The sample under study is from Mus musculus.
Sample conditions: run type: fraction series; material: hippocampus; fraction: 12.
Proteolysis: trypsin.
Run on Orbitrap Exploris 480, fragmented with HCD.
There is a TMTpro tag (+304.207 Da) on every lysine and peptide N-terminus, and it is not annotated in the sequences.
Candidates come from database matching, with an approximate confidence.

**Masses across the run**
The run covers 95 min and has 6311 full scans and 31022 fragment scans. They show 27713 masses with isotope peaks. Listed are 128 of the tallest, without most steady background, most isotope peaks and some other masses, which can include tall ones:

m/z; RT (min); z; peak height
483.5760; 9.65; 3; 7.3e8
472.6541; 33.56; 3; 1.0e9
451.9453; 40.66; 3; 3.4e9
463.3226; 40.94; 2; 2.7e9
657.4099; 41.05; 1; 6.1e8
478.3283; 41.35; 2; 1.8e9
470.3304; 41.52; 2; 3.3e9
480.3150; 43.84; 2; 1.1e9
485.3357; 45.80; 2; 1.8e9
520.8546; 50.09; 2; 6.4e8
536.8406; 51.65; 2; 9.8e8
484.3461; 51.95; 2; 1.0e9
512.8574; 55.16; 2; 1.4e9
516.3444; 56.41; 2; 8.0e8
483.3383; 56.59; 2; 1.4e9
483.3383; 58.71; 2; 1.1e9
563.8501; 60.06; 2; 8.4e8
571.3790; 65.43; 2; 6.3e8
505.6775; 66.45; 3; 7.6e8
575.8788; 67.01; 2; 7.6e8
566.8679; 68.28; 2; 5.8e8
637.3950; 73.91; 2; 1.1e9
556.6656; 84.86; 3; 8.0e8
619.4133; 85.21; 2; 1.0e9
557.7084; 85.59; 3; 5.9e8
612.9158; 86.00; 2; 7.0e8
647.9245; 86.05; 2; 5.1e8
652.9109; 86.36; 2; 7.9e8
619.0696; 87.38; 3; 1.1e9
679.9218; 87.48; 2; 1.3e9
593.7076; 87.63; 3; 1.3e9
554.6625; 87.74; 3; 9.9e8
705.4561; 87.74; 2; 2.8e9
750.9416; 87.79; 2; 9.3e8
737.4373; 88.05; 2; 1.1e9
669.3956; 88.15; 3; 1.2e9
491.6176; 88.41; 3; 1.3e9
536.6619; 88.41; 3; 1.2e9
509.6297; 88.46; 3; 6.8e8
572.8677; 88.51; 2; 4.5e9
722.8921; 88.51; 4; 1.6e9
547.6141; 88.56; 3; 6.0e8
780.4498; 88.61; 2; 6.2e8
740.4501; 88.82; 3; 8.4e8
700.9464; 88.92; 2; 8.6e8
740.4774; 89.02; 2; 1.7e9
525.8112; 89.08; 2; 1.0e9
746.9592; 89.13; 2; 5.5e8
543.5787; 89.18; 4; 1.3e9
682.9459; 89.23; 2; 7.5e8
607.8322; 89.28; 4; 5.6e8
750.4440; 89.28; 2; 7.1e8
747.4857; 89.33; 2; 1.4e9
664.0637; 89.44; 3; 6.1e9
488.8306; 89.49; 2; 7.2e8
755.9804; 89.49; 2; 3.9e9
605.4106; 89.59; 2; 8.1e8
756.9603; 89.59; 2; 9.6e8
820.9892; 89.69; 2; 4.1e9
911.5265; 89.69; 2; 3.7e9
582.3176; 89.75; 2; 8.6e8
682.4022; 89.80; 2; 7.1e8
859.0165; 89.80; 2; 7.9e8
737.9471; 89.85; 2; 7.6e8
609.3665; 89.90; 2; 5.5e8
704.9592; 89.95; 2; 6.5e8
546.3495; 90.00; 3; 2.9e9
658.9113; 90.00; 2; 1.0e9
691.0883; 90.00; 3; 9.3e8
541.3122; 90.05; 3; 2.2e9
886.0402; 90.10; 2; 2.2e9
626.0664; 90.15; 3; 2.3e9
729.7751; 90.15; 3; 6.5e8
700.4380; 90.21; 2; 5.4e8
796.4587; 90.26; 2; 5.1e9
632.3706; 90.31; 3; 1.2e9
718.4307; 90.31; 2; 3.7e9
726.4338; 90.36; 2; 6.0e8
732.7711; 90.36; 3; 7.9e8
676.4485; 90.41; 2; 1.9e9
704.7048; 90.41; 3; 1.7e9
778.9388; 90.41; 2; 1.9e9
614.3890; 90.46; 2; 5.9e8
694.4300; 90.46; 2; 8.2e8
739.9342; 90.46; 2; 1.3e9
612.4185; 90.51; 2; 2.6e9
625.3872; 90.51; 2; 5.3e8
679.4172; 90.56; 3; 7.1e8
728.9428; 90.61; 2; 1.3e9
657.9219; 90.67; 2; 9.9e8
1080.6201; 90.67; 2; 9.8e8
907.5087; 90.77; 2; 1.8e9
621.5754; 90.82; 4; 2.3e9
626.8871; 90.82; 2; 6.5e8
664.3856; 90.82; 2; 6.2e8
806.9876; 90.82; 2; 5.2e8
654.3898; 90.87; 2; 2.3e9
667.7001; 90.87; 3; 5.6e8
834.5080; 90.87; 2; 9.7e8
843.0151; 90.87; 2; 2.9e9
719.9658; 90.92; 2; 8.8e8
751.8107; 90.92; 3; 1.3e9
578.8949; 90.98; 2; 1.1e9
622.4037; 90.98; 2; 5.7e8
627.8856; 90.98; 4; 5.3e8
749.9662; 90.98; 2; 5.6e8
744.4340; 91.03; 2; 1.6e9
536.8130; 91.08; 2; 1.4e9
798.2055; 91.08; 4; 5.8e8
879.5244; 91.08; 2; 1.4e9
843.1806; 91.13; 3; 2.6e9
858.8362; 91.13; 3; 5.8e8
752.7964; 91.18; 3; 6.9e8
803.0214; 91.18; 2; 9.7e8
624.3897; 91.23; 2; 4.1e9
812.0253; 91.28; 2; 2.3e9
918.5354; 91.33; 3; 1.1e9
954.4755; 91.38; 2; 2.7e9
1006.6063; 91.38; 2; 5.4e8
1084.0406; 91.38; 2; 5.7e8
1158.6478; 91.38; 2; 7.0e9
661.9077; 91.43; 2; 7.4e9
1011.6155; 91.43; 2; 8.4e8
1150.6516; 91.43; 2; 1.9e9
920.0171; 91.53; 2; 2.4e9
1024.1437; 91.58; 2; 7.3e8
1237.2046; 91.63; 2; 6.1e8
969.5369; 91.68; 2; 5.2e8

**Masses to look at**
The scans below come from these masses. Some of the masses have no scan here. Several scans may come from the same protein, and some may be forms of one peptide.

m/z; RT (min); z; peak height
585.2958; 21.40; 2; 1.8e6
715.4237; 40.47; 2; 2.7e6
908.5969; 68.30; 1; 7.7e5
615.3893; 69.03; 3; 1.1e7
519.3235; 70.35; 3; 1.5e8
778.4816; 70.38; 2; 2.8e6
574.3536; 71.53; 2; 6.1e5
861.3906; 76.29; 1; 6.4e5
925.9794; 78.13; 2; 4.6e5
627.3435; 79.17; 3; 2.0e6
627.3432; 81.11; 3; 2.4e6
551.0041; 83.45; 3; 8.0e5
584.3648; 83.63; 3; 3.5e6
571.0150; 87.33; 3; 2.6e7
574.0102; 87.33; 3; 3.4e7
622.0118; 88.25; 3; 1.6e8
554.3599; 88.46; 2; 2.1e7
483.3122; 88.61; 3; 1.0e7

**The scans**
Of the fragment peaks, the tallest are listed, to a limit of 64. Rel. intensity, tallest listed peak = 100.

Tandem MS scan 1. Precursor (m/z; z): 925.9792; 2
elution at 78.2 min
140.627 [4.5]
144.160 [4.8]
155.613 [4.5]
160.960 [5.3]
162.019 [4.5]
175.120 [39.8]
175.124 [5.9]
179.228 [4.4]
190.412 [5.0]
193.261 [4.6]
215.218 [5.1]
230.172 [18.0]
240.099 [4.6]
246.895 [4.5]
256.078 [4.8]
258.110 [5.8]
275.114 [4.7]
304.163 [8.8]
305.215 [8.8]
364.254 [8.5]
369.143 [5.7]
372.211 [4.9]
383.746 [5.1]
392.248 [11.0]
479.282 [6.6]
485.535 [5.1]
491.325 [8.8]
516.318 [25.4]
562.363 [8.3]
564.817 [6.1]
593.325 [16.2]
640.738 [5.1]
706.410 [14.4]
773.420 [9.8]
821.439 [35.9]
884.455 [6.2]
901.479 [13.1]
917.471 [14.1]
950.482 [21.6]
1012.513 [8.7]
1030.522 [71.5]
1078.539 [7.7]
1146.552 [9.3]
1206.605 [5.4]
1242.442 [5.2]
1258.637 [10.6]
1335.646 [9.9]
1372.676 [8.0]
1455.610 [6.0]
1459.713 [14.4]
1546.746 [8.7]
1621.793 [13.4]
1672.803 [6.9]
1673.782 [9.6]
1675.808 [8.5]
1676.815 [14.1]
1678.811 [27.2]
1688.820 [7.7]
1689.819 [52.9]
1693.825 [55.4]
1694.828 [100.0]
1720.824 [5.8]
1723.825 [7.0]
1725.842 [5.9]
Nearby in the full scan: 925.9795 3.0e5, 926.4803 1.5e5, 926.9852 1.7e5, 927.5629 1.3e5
Plausible peptides:
1. SSNLDEQQELVER 99%
Protein: Receptor-type tyrosine-protein phosphatase C (Ptprc, P06800)
Fragment ions: 175.120 (y(1)), 240.099 (int. EQ-18), 258.110 (int. EQ), 304.163 (y(2)), 305.215 (intact tag), 364.254 (a(1)), 392.248 (b(1)), 479.282 (b(2)), 516.318 (y(4)), 593.325 (b(3)), 706.410 (b(4)), 773.420 (y(6)), 821.439 (b(5)), 884.455 (y(7)-17), 901.479 (y(7)), 917.471 (p-17(2+)), 950.482 (b(6)), 1012.513 (y(8)-18), 1030.522 (y(8)), 1078.539 (b(7)), 1206.605 (b(8)), 1258.637 (y(10)), 1335.646 (b(9)), 1372.676 (y(11)), 1459.713 (y(12))

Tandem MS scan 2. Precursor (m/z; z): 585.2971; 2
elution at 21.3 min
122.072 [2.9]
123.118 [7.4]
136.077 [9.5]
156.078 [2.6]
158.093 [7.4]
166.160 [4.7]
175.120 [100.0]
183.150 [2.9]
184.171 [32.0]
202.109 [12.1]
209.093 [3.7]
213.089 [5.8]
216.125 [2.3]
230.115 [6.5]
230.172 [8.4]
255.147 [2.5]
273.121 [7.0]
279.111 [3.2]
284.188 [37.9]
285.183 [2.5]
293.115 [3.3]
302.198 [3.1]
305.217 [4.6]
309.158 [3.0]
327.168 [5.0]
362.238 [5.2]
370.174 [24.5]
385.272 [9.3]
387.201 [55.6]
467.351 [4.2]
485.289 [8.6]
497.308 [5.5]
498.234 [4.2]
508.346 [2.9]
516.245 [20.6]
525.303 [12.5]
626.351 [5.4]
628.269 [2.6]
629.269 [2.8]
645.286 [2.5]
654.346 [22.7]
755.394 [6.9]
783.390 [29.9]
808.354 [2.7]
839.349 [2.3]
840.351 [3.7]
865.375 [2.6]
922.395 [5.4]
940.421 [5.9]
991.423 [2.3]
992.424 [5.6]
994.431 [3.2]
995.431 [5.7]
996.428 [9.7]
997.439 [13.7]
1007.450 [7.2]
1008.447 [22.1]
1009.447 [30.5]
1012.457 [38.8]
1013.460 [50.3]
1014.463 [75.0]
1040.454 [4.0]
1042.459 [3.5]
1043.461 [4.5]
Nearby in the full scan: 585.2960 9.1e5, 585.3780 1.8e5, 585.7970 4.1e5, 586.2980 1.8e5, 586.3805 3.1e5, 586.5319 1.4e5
Plausible peptides:
1. GYEEPDR 95%
Protein: Transferrin receptor protein 1 (Tfrc, Q62351)
Fragment ions: 136.077 (immonium Y), 158.093 (y(1)-17), 175.120 (y(1)), 273.121 (y(2)-17), 305.217 (intact tag), 362.238 (b(1)), 370.174 (y(3)-17), 387.201 (y(3)), 497.308 (a(2)), 498.234 (y(4)-18), 516.245 (y(4)), 525.303 (b(2)), 626.351 (a(3)), 645.286 (y(5)), 654.346 (b(3)), 755.394 (a(4)), 783.390 (b(4)), 808.354 (y(6))

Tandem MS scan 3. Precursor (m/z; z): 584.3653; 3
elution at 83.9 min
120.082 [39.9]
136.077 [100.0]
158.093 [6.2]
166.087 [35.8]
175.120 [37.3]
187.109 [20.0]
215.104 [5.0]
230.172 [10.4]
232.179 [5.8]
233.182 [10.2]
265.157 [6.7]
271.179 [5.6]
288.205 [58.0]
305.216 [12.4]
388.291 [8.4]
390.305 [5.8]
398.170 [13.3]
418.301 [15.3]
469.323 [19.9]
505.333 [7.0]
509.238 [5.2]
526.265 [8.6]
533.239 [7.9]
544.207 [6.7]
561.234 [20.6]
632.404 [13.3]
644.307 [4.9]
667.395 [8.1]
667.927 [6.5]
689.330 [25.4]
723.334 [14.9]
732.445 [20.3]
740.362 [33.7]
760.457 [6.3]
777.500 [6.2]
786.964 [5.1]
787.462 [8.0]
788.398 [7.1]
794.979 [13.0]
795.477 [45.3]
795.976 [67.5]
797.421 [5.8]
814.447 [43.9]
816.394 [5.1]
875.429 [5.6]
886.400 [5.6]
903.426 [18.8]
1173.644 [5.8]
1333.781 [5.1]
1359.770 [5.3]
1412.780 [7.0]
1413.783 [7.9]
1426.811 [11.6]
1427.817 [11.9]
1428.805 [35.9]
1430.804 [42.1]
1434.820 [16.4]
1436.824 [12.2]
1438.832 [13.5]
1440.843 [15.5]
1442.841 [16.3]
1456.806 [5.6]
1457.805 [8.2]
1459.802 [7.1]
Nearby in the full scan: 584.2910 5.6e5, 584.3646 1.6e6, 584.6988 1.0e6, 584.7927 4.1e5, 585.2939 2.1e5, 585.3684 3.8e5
Plausible peptides:
1. LSKPGTAAELR 99%
Protein: Dedicator of cytokinesis 9 (Dock9, E9QMR2)
Fragment ions: 158.093 (y(1)-17), 175.120 (y(1)), 271.179 (y(2)-17), 288.205 (y(2)), 305.216 (intact tag), 390.305 (a(1)), 418.301 (b(1)), 469.323 (b(3)(2+)), 505.333 (b(2)), 632.404 (b(7)(2+)), 667.395 (y(10)(2+)), 667.927 (b(8)(2+)), 732.445 (b(9)(2+)), 797.421 (y(8)-17), 814.447 (y(8)), 1333.781 (y(10))

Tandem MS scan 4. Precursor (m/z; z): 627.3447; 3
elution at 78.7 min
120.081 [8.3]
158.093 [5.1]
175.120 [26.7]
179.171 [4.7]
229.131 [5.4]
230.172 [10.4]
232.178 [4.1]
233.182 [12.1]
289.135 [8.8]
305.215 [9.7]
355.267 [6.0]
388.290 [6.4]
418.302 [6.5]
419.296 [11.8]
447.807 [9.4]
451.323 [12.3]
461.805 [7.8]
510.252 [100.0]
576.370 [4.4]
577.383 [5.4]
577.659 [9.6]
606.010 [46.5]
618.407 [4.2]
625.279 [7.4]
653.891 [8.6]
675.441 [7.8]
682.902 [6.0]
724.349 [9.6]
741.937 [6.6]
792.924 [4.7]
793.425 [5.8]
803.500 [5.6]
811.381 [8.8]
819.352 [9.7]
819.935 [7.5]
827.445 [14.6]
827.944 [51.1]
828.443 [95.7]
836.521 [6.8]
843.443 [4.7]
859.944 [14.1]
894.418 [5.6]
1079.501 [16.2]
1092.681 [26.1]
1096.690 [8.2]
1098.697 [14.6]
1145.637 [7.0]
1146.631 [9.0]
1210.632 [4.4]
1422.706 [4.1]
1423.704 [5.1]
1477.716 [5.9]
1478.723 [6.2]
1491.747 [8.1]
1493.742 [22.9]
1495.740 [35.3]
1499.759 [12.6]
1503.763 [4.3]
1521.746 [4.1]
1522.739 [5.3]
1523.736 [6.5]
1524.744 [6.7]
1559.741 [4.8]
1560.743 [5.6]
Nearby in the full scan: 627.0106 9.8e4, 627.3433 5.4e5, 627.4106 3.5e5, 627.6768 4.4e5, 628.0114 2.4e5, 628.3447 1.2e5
Plausible peptides:
1. KGQM[+15.9949]SVDGFMR 99%
Protein: 1-phosphatidylinositol 4,5-bisphosphate phosphodiesterase beta-1 (Plcb1, Q9Z1B3)
Fragment ions: 120.081 (immonium F), 158.093 (y(1)-17), 175.120 (y(1)), 289.135 (y(2)-17), 305.215 (intact tag), 461.805 (b(3)(2+)), 510.252 (y(4)), 606.010 (p-64(3+)), 625.279 (y(5)), 724.349 (y(6)), 811.381 (y(7)), 894.418 (y(8)-64), 1079.501 (y(10)-64)

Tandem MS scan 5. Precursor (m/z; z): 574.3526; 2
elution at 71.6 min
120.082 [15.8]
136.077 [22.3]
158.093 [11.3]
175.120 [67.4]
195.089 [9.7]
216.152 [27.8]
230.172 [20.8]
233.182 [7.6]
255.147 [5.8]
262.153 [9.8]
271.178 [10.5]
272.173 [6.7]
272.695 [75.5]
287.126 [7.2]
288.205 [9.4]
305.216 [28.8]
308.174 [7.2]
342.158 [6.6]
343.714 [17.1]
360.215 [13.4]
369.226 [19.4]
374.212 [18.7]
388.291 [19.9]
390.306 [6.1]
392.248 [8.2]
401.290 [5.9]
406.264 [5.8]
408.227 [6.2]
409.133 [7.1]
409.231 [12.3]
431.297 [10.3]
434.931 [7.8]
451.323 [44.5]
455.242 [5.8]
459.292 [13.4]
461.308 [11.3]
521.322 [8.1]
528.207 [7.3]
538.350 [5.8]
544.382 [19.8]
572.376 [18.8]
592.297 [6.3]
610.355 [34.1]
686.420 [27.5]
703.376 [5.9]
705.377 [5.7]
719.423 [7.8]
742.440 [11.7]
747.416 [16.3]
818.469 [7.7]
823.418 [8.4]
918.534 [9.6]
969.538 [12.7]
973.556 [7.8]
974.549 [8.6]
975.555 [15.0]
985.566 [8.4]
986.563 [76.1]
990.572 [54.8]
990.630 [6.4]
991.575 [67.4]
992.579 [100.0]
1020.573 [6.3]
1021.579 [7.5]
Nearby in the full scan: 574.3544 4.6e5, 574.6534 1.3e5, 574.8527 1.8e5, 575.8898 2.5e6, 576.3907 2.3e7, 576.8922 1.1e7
Plausible peptides:
1. TFGHLLR 95%
Protein: 26S proteasome non-ATPase regulatory subunit 2 (Psmd2, Q8VDM4)
Fragment ions: 120.082 (immonium F), 158.093 (y(1)-17), 175.120 (y(1)), 271.178 (y(2)-17), 288.205 (y(2)), 305.216 (intact tag), 374.212 (b(4)(2+)), 401.290 (y(3)), 406.264 (b(1)), 521.322 (y(4)-17), 538.350 (y(4)), 610.355 (b(3)), 719.423 (a(4)), 742.440 (y(6)), 747.416 (b(4))

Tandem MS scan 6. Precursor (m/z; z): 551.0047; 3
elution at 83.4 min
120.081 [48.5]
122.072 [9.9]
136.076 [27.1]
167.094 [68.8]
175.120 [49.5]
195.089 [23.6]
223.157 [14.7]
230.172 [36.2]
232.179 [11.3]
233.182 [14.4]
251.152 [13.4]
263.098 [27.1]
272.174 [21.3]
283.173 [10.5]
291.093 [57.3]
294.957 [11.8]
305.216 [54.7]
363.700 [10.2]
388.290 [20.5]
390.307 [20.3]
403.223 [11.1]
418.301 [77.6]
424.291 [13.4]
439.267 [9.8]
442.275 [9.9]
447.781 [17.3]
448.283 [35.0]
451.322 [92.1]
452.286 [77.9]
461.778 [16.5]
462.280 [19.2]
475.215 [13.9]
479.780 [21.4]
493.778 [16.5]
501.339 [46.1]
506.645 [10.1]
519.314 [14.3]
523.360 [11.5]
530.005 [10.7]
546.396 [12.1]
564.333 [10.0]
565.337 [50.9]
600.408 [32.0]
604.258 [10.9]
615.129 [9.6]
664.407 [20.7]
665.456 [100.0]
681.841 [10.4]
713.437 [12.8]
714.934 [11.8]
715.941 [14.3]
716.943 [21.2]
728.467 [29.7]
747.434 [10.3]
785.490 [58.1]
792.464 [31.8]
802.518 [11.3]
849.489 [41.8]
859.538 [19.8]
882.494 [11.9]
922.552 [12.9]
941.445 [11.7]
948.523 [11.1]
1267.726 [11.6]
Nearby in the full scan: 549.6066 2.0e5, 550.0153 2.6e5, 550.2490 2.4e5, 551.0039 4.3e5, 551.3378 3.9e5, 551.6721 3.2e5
Plausible peptides:
1. LM[+15.9949]VQGHLTK 99%
Protein: Sarcolemmal membrane-associated protein (Slmap, Q3URD3)
Fragment ions: 305.216 (intact tag), 390.307 (a(1)), 418.301 (b(1)), 451.322 (y(1)), 493.778 (b(6)(2+)), 501.339 (b(2)-64), 565.337 (b(2)), 600.408 (b(3)-64), 664.407 (b(3)), 665.456 (y(3)), 728.467 (b(4)-64), 785.490 (y(4)-17), 792.464 (b(4)), 802.518 (y(4)), 849.489 (b(5)), 859.538 (y(5)), 922.552 (b(6)-64)

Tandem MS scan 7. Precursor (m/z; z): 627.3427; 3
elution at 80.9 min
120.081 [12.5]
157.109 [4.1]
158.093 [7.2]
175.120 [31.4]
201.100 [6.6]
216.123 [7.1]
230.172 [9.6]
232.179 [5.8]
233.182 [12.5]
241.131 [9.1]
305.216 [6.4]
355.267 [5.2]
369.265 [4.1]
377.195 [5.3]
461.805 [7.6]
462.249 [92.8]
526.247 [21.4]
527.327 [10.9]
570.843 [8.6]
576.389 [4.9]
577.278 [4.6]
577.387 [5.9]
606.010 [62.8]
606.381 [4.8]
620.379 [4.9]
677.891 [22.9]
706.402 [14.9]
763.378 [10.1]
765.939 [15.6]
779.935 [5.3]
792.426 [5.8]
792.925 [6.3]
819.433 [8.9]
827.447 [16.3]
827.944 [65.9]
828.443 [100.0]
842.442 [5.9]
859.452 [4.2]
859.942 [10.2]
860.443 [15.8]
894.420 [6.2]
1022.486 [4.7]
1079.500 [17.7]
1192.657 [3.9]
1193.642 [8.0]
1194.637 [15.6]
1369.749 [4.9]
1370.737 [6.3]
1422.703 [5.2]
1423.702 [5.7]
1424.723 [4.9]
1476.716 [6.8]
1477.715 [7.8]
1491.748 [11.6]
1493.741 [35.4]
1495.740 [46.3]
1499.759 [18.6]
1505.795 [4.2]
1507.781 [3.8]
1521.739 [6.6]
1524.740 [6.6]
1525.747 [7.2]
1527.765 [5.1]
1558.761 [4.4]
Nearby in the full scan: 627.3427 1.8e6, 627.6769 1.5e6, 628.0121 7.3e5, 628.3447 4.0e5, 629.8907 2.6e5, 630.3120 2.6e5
Plausible peptides:
1. KGQMSVDGFM[+15.9949]R 99%
Protein: 1-phosphatidylinositol 4,5-bisphosphate phosphodiesterase beta-1 (Plcb1, Q9Z1B3)
Fragment ions: 120.081 (immonium F), 157.109 (y(1)-18), 158.093 (y(1)-17), 175.120 (y(1)), 305.216 (intact tag), 369.265 (b(1)(2+)), 461.805 (b(3)(2+)), 462.249 (y(4)-64), 526.247 (y(4)), 527.327 (b(4)(2+)), 570.843 (b(5)(2+)), 577.278 (y(5)-64), 606.010 (p-64(3+)), 620.379 (b(6)(2+)), 677.891 (b(7)(2+)), 706.402 (b(8)(2+)), 763.378 (y(7)-64), 779.935 (b(9)(2+)), 894.420 (y(8)-64), 1022.486 (y(9)-64), 1079.500 (y(10)-64)

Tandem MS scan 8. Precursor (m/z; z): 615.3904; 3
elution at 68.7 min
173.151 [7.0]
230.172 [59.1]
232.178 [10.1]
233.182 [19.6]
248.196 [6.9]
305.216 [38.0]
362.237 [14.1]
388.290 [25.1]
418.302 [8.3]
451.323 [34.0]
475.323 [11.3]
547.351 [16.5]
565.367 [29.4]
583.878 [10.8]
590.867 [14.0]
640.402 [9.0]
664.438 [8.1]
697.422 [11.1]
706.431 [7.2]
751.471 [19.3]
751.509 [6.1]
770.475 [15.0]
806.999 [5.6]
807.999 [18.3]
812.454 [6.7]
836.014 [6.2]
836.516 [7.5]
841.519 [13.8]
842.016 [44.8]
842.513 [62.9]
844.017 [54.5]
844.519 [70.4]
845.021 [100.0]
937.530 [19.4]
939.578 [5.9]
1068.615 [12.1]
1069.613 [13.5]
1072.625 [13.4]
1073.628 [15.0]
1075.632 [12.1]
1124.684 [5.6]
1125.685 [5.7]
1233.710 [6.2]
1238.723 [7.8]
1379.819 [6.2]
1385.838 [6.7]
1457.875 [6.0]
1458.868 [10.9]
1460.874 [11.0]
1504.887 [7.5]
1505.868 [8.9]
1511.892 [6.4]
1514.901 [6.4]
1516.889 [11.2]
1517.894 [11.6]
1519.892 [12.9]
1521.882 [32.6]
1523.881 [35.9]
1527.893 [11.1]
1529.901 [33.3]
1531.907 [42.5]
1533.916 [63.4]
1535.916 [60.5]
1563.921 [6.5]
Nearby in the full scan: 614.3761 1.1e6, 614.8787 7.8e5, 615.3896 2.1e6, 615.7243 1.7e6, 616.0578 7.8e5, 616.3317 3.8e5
Plausible peptides:
1. GLKGESVNK 90%
Protein: Aldehyde dehydrogenase family 3 member A2 (Aldh3a2, P47740)
Fragment ions: 305.216 (intact tag), 362.237 (b(1)), 451.323 (y(1)), 475.323 (b(2)), 547.351 (b(5)(2+)), 565.367 (y(2)), 590.867 (b(6)(2+)), 640.402 (b(7)(2+)), 664.438 (y(3)), 697.422 (b(8)(2+)), 751.471 (y(4)), 937.530 (y(6))

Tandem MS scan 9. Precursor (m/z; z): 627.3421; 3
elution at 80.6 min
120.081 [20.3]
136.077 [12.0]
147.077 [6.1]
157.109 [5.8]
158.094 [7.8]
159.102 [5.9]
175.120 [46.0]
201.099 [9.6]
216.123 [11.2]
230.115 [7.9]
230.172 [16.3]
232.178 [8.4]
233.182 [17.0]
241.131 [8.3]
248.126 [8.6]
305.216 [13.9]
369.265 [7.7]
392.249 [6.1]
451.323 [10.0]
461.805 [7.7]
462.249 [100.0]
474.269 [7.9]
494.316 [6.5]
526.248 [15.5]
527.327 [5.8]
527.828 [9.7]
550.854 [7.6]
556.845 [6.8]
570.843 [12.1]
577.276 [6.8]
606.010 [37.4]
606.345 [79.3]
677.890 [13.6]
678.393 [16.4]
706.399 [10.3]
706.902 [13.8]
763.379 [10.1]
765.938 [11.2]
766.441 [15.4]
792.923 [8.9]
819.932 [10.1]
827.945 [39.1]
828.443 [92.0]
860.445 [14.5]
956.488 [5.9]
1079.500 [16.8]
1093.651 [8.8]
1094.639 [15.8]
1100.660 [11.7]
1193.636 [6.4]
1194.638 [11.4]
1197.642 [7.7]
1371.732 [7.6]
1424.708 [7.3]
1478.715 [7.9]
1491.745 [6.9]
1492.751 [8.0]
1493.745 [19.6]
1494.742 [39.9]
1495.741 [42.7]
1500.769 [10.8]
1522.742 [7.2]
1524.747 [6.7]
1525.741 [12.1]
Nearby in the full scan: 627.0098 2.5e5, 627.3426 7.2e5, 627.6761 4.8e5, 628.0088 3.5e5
Same precursor as scan 7 and at about the same time. Shared peaks include scan 7's b(1)(2+), b(3)(2+), b(4)(2+), b(5)(2+), b(7)(2+), b(8)(2+), y(1) and y(4).
Plausible peptides:
1. KGQMSVDGFM[+15.9949]R 90%
Protein: 1-phosphatidylinositol 4,5-bisphosphate phosphodiesterase beta-1 (Plcb1, Q9Z1B3)
Fragment ions: 120.081 (immonium F), 157.109 (y(1)-18), 158.094 (y(1)-17), 175.120 (y(1)), 305.216 (intact tag), 369.265 (b(1)(2+)), 461.805 (b(3)(2+)), 462.249 (y(4)-64), 526.248 (y(4)), 527.327 (b(4)(2+)), 570.843 (b(5)(2+)), 577.276 (y(5)-64), 606.010 (p-64(3+)), 606.345 (p-64(3+) 13C), 677.890 (b(7)(2+)), 678.393 (b(7)(2+) 13C), 706.399 (b(8)(2+)), 706.902 (b(8)(2+) 13C), 763.379 (y(7)-64), 1079.500 (y(10)-64)

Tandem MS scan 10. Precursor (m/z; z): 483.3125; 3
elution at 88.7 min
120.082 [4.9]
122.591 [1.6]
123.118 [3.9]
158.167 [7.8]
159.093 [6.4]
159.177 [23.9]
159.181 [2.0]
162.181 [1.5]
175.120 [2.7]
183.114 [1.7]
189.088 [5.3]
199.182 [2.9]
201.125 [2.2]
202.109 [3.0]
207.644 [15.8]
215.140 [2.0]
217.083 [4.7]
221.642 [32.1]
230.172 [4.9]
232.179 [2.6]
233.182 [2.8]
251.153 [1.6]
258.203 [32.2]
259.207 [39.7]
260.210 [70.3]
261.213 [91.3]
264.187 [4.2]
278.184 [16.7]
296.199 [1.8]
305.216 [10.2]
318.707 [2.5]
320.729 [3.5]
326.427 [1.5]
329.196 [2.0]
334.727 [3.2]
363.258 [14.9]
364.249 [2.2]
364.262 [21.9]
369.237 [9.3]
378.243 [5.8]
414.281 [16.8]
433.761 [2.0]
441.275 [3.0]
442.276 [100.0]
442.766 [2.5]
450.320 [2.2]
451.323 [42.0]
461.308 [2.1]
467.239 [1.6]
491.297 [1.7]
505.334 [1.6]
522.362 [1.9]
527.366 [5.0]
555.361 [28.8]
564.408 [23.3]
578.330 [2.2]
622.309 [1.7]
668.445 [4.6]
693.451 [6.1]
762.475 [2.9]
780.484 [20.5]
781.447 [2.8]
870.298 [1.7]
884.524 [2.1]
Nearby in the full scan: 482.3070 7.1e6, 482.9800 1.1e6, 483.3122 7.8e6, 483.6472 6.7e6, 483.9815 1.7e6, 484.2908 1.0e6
Plausible peptides:
1. HLLSELK 85%
2. HLISEIK 10%
Protein: Nesprin-1 (Syne1, Q6ZWR6) (or a close relative)
Fragment ions, assuming the first: 183.114 (int. LS-18), 189.088 (int. SE-28), 201.125 (int. LS), 217.083 (int. SE), 221.642 (b(1)(2+)), 278.184 (b(2)(2+)), 305.216 (intact tag), 334.727 (b(3)(2+)), 369.237 (b(4)-18(2+)), 378.243 (b(4)(2+)), 414.281 (a(1)), 433.761 (b(5)-18(2+)), 442.276 (b(1)), 442.766 (b(5)(2+)), 451.323 (y(1)), 527.366 (a(2)), 555.361 (b(2)), 564.408 (y(2)), 668.445 (b(3)), 693.451 (y(3)), 762.475 (y(4)-18), 780.484 (y(4)), 884.524 (b(5))

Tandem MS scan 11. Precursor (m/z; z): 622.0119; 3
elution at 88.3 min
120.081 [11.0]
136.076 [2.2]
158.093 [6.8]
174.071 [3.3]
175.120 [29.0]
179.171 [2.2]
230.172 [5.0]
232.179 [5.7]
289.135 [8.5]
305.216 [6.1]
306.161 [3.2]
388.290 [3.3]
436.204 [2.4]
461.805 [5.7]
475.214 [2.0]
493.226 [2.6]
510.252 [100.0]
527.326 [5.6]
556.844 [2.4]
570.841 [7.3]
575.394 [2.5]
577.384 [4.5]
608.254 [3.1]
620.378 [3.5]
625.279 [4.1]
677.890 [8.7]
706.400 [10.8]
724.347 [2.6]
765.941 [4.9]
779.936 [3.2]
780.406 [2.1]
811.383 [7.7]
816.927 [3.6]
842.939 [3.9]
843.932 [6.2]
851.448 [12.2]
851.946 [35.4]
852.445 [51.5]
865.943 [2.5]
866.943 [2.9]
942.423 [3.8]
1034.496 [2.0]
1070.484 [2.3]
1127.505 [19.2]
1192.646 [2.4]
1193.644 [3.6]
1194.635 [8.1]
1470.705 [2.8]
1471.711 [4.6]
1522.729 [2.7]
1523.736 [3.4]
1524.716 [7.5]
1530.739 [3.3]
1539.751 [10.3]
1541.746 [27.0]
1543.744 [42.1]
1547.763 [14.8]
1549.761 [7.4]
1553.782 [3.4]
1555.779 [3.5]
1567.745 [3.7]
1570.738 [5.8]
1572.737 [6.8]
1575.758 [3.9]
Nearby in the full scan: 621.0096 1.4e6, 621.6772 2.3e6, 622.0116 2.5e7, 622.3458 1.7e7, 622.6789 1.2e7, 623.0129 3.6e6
Against scan 9, the neutral mass is about 15.99 Da lighter. Shared peaks include scan 9's b(3)(2+), b(4)(2+), b(5)(2+), b(7)(2+), b(8)(2+) and y(1). Moved by the same mass: that scan's y(4) to 510.252.
Plausible peptides:
1. KGQMSVDGFMR 99%
Protein: 1-phosphatidylinositol 4,5-bisphosphate phosphodiesterase beta-1 (Plcb1, Q9Z1B3)
Fragment ions: 120.081 (immonium F), 158.093 (y(1)-17), 175.120 (y(1)), 289.135 (y(2)-17), 305.216 (intact tag), 306.161 (y(2)), 436.204 (y(3)-17), 461.805 (b(3)(2+)), 493.226 (y(4)-17), 510.252 (y(4)), 527.326 (b(4)(2+)), 570.841 (b(5)(2+)), 608.254 (y(5)-17), 620.378 (b(6)(2+)), 625.279 (y(5)), 677.890 (b(7)(2+)), 706.400 (b(8)(2+)), 724.347 (y(6)), 779.936 (b(9)(2+)), 811.383 (y(7)), 942.423 (y(8)), 1070.484 (y(9)), 1127.505 (y(10))

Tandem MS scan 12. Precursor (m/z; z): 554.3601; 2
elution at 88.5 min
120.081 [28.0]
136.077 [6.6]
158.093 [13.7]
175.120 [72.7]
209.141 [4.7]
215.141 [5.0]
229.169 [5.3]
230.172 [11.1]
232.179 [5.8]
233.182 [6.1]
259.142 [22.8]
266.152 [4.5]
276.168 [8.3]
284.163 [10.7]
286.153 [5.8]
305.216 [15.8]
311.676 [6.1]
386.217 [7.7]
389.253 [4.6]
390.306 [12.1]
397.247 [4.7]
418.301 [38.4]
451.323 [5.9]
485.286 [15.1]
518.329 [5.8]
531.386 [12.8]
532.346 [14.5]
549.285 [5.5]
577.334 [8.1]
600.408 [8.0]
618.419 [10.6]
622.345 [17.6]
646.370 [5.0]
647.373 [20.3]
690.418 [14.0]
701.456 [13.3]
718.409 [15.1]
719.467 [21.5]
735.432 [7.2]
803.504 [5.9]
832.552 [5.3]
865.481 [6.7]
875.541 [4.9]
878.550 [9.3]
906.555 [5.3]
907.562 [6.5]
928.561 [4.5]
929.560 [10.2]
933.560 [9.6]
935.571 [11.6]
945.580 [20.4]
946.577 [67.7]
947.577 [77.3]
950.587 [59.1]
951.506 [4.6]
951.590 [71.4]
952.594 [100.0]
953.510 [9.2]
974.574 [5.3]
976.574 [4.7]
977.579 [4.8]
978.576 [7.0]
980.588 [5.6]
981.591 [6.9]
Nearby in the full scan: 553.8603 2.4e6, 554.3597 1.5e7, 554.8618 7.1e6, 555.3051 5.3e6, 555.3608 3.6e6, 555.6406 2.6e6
Plausible peptides:
1. IISTITR 50%
2. LLSTLTR 50%
Protein: Rho GTPase-activating protein 28 (Arhgap28, Q8BN58) (or a close relative)
Fragment ions, assuming the first: 158.093 (y(1)-17), 175.120 (y(1)), 259.142 (y(2)-17), 276.168 (y(2)), 305.216 (intact tag), 389.253 (y(3)), 390.306 (a(1)), 418.301 (b(1)), 531.386 (b(2)), 577.334 (y(5)), 600.408 (b(3)-18), 618.419 (b(3)), 690.418 (y(6)), 701.456 (b(4)-18), 719.467 (b(4)), 832.552 (b(5))

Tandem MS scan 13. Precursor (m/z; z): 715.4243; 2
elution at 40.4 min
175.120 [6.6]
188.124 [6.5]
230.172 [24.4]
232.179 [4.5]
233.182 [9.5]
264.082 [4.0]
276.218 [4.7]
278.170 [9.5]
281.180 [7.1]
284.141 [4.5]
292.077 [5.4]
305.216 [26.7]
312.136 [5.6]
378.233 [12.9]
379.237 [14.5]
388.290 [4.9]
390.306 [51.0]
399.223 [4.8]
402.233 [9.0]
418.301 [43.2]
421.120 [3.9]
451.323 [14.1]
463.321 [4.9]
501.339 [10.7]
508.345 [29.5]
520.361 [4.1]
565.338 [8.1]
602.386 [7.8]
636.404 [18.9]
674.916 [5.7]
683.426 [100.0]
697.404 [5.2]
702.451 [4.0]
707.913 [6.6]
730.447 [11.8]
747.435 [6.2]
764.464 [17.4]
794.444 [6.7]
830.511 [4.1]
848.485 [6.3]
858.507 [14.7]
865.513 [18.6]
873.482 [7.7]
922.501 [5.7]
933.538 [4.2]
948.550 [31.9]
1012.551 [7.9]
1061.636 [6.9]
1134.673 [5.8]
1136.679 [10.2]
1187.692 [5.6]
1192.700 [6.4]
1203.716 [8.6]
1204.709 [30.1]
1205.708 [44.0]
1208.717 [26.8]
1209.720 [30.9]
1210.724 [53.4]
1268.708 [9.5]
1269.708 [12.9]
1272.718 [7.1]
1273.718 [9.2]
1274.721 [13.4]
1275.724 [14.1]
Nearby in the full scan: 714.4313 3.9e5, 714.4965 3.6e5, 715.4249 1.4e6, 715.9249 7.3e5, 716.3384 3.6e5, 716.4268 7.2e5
Plausible peptides:
1. IM[+15.9949]TQQGK 99%
Protein: Nitric oxide synthase 1 (Nos1, Q9Z0J4)
Fragment ions: 305.216 (intact tag), 390.306 (a(1)), 418.301 (b(1)), 451.323 (y(1)), 501.339 (b(2)-64), 508.345 (y(2)), 565.338 (b(2)), 602.386 (b(3)-64), 636.404 (y(3)), 683.426 (p-64(2+)), 730.447 (b(4)-64), 747.435 (y(4)-17), 764.464 (y(4)), 794.444 (b(4)), 848.485 (y(5)-17), 858.507 (b(5)-64), 865.513 (y(5)), 922.501 (b(5)), 948.550 (y(6)-64), 1012.551 (y(6))

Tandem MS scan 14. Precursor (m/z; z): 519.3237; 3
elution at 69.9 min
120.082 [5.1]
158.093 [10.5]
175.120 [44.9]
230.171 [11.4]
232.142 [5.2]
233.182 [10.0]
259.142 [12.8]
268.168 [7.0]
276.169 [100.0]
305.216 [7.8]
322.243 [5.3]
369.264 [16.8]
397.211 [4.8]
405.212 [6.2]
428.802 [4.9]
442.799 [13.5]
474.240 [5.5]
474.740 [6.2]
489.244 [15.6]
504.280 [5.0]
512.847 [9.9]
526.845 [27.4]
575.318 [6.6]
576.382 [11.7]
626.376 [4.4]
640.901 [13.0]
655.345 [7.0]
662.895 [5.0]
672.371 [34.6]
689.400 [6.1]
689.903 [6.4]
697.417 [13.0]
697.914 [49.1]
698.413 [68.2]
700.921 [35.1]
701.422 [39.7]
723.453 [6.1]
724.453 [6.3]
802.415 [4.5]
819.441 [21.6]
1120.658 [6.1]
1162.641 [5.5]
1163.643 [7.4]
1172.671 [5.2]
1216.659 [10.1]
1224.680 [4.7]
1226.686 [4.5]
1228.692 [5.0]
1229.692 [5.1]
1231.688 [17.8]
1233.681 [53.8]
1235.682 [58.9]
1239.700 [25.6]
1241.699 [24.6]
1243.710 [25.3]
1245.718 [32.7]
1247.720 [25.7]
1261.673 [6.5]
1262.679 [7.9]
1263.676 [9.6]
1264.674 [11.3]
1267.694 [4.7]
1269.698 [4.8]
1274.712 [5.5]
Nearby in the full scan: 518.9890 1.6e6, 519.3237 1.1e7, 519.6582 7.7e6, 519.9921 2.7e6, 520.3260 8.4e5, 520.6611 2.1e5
Plausible peptides:
1. KFPAVETR 99%
Protein: Nck-associated protein 1 (Nckap1, P28660)
Fragment ions: 120.082 (immonium F), 158.093 (y(1)-17), 175.120 (y(1)), 259.142 (y(2)-17), 268.168 (int. PAV), 276.169 (y(2)), 305.216 (intact tag), 369.264 (b(1)(2+)), 397.211 (int. PAVE), 405.212 (y(3)), 442.799 (b(2)(2+)), 504.280 (y(4)), 526.845 (b(4)(2+)), 575.318 (y(5)), 576.382 (b(5)(2+)), 640.901 (b(6)(2+)), 655.345 (y(6)-17), 672.371 (y(6)), 802.415 (y(7)-17), 819.441 (y(7))

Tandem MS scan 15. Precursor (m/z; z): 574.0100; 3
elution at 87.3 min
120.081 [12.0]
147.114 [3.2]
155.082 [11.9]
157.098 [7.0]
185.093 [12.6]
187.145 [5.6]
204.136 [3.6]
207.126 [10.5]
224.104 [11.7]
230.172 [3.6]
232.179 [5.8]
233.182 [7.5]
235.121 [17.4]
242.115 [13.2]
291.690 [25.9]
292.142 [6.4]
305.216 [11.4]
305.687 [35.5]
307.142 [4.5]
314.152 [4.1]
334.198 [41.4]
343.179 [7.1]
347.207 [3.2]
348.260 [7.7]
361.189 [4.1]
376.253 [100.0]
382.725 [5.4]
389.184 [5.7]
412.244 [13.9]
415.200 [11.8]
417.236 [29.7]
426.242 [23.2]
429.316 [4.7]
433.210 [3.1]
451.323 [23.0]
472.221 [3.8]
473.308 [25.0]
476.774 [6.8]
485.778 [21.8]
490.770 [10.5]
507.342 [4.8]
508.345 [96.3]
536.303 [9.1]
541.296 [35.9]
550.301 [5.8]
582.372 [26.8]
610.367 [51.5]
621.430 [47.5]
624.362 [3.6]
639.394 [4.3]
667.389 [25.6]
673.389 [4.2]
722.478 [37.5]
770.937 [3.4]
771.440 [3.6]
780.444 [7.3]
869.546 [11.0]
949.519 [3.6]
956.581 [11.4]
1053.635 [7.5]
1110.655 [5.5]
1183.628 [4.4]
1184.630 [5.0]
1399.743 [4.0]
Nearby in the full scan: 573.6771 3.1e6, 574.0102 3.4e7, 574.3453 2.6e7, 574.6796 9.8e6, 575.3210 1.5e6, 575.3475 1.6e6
Plausible peptides:
1. APHGPSFTIGK 99%
Protein: Glutamate receptor ionotropic, NMDA 2A (Grin2a, P35436)
Fragment ions: 120.081 (immonium F), 155.082 (int. GP), 157.098 (int. PS-28), 185.093 (int. PS), 207.126 (int. PH-28), 224.104 (int. GPS-18), 235.121 (int. PH), 242.115 (int. GPS), 292.142 (int. PHG), 305.216 (intact tag), 305.687 (b(3)(2+)), 334.198 (b(4)(2+)), 348.260 (a(1)), 376.253 (b(1)), 382.725 (b(5)(2+)), 389.184 (int. GPSF), 417.236 (b(6)-18(2+)), 426.242 (b(6)(2+)), 433.210 (int. PSFT), 451.323 (y(1)), 473.308 (b(2)), 490.770 (b(7)-18(2+)), 508.345 (y(2)), 541.296 (b(8)-18(2+)), 550.301 (b(8)(2+)), 582.372 (a(3)), 610.367 (b(3)), 621.430 (y(3)), 624.362 (y(9)(2+)), 639.394 (a(4)), 667.389 (b(4)), 722.478 (y(4)), 869.546 (y(5)), 956.581 (y(6)), 1053.635 (y(7)), 1110.655 (y(8))

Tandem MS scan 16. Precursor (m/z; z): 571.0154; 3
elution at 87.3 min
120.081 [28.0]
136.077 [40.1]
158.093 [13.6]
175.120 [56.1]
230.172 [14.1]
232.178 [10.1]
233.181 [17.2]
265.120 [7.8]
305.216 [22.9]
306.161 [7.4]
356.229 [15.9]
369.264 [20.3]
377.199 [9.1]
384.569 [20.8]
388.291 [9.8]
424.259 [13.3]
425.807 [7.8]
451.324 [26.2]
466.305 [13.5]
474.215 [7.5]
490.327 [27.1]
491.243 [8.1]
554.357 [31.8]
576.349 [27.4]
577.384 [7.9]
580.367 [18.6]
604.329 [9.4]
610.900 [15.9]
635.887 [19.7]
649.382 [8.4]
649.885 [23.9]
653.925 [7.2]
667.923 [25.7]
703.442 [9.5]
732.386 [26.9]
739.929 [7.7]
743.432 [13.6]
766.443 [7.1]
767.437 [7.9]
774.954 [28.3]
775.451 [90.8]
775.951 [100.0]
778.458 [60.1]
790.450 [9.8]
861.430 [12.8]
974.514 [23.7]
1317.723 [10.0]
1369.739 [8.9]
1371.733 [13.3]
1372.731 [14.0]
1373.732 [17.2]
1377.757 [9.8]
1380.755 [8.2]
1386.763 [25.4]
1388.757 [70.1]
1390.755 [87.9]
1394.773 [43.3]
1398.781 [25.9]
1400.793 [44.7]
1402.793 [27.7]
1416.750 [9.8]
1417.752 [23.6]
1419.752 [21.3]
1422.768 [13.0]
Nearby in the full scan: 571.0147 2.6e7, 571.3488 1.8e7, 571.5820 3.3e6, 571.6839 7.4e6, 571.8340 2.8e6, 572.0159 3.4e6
Plausible peptides:
1. KLEQLNAMR 99%
Protein: Protein unc-13 homolog A (Unc13a, Q4KUS2)
Fragment ions: 158.093 (y(1)-17), 175.120 (y(1)), 305.216 (intact tag), 306.161 (y(2)), 369.264 (b(1)(2+)), 377.199 (y(3)), 425.807 (b(2)(2+)), 474.215 (y(4)-17), 490.327 (b(3)(2+)), 491.243 (y(4)), 554.357 (b(4)(2+)), 604.329 (y(5)), 610.900 (b(5)(2+)), 667.923 (b(6)(2+)), 703.442 (b(7)(2+)), 732.386 (y(6)), 861.430 (y(7)), 974.514 (y(8))

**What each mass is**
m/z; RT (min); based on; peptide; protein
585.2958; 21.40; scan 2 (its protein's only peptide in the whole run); GYEEPDR; Tfrc (rests on one peptide)
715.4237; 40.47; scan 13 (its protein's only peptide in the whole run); IM[+15.9949]TQQGK; Nos1 (rests on one peptide)
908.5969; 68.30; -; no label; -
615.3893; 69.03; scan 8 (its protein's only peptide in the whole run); GLKGESVNK; Aldh3a2 (rests on one peptide)
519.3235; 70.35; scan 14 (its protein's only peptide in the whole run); KFPAVETR; Nckap1 (rests on one peptide)
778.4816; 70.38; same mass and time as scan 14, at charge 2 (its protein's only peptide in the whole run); KFPAVETR; Nckap1 (rests on one peptide)
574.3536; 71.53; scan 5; TFGHLLR; Psmd2
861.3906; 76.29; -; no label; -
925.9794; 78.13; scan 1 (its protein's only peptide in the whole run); SSNLDEQQELVER; Ptprc (rests on one peptide)
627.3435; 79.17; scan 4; KGQM[+15.9949]SVDGFMR; Plcb1
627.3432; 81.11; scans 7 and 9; KGQMSVDGFM[+15.9949]R; Plcb1
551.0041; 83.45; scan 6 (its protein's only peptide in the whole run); LM[+15.9949]VQGHLTK; Slmap (rests on one peptide)
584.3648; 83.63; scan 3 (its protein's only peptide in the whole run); LSKPGTAAELR; Dock9 (rests on one peptide)
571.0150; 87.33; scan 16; KLEQLNAMR; Unc13a
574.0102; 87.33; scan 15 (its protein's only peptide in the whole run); APHGPSFTIGK; Grin2a (rests on one peptide)
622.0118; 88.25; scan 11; KGQMSVDGFMR; Plcb1
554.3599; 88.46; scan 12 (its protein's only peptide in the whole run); IISTITR (I or L uncertain); Arhgap28 (or a close relative) (rests on one peptide)
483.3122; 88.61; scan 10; HLLSELK; Syne1 (or a close relative)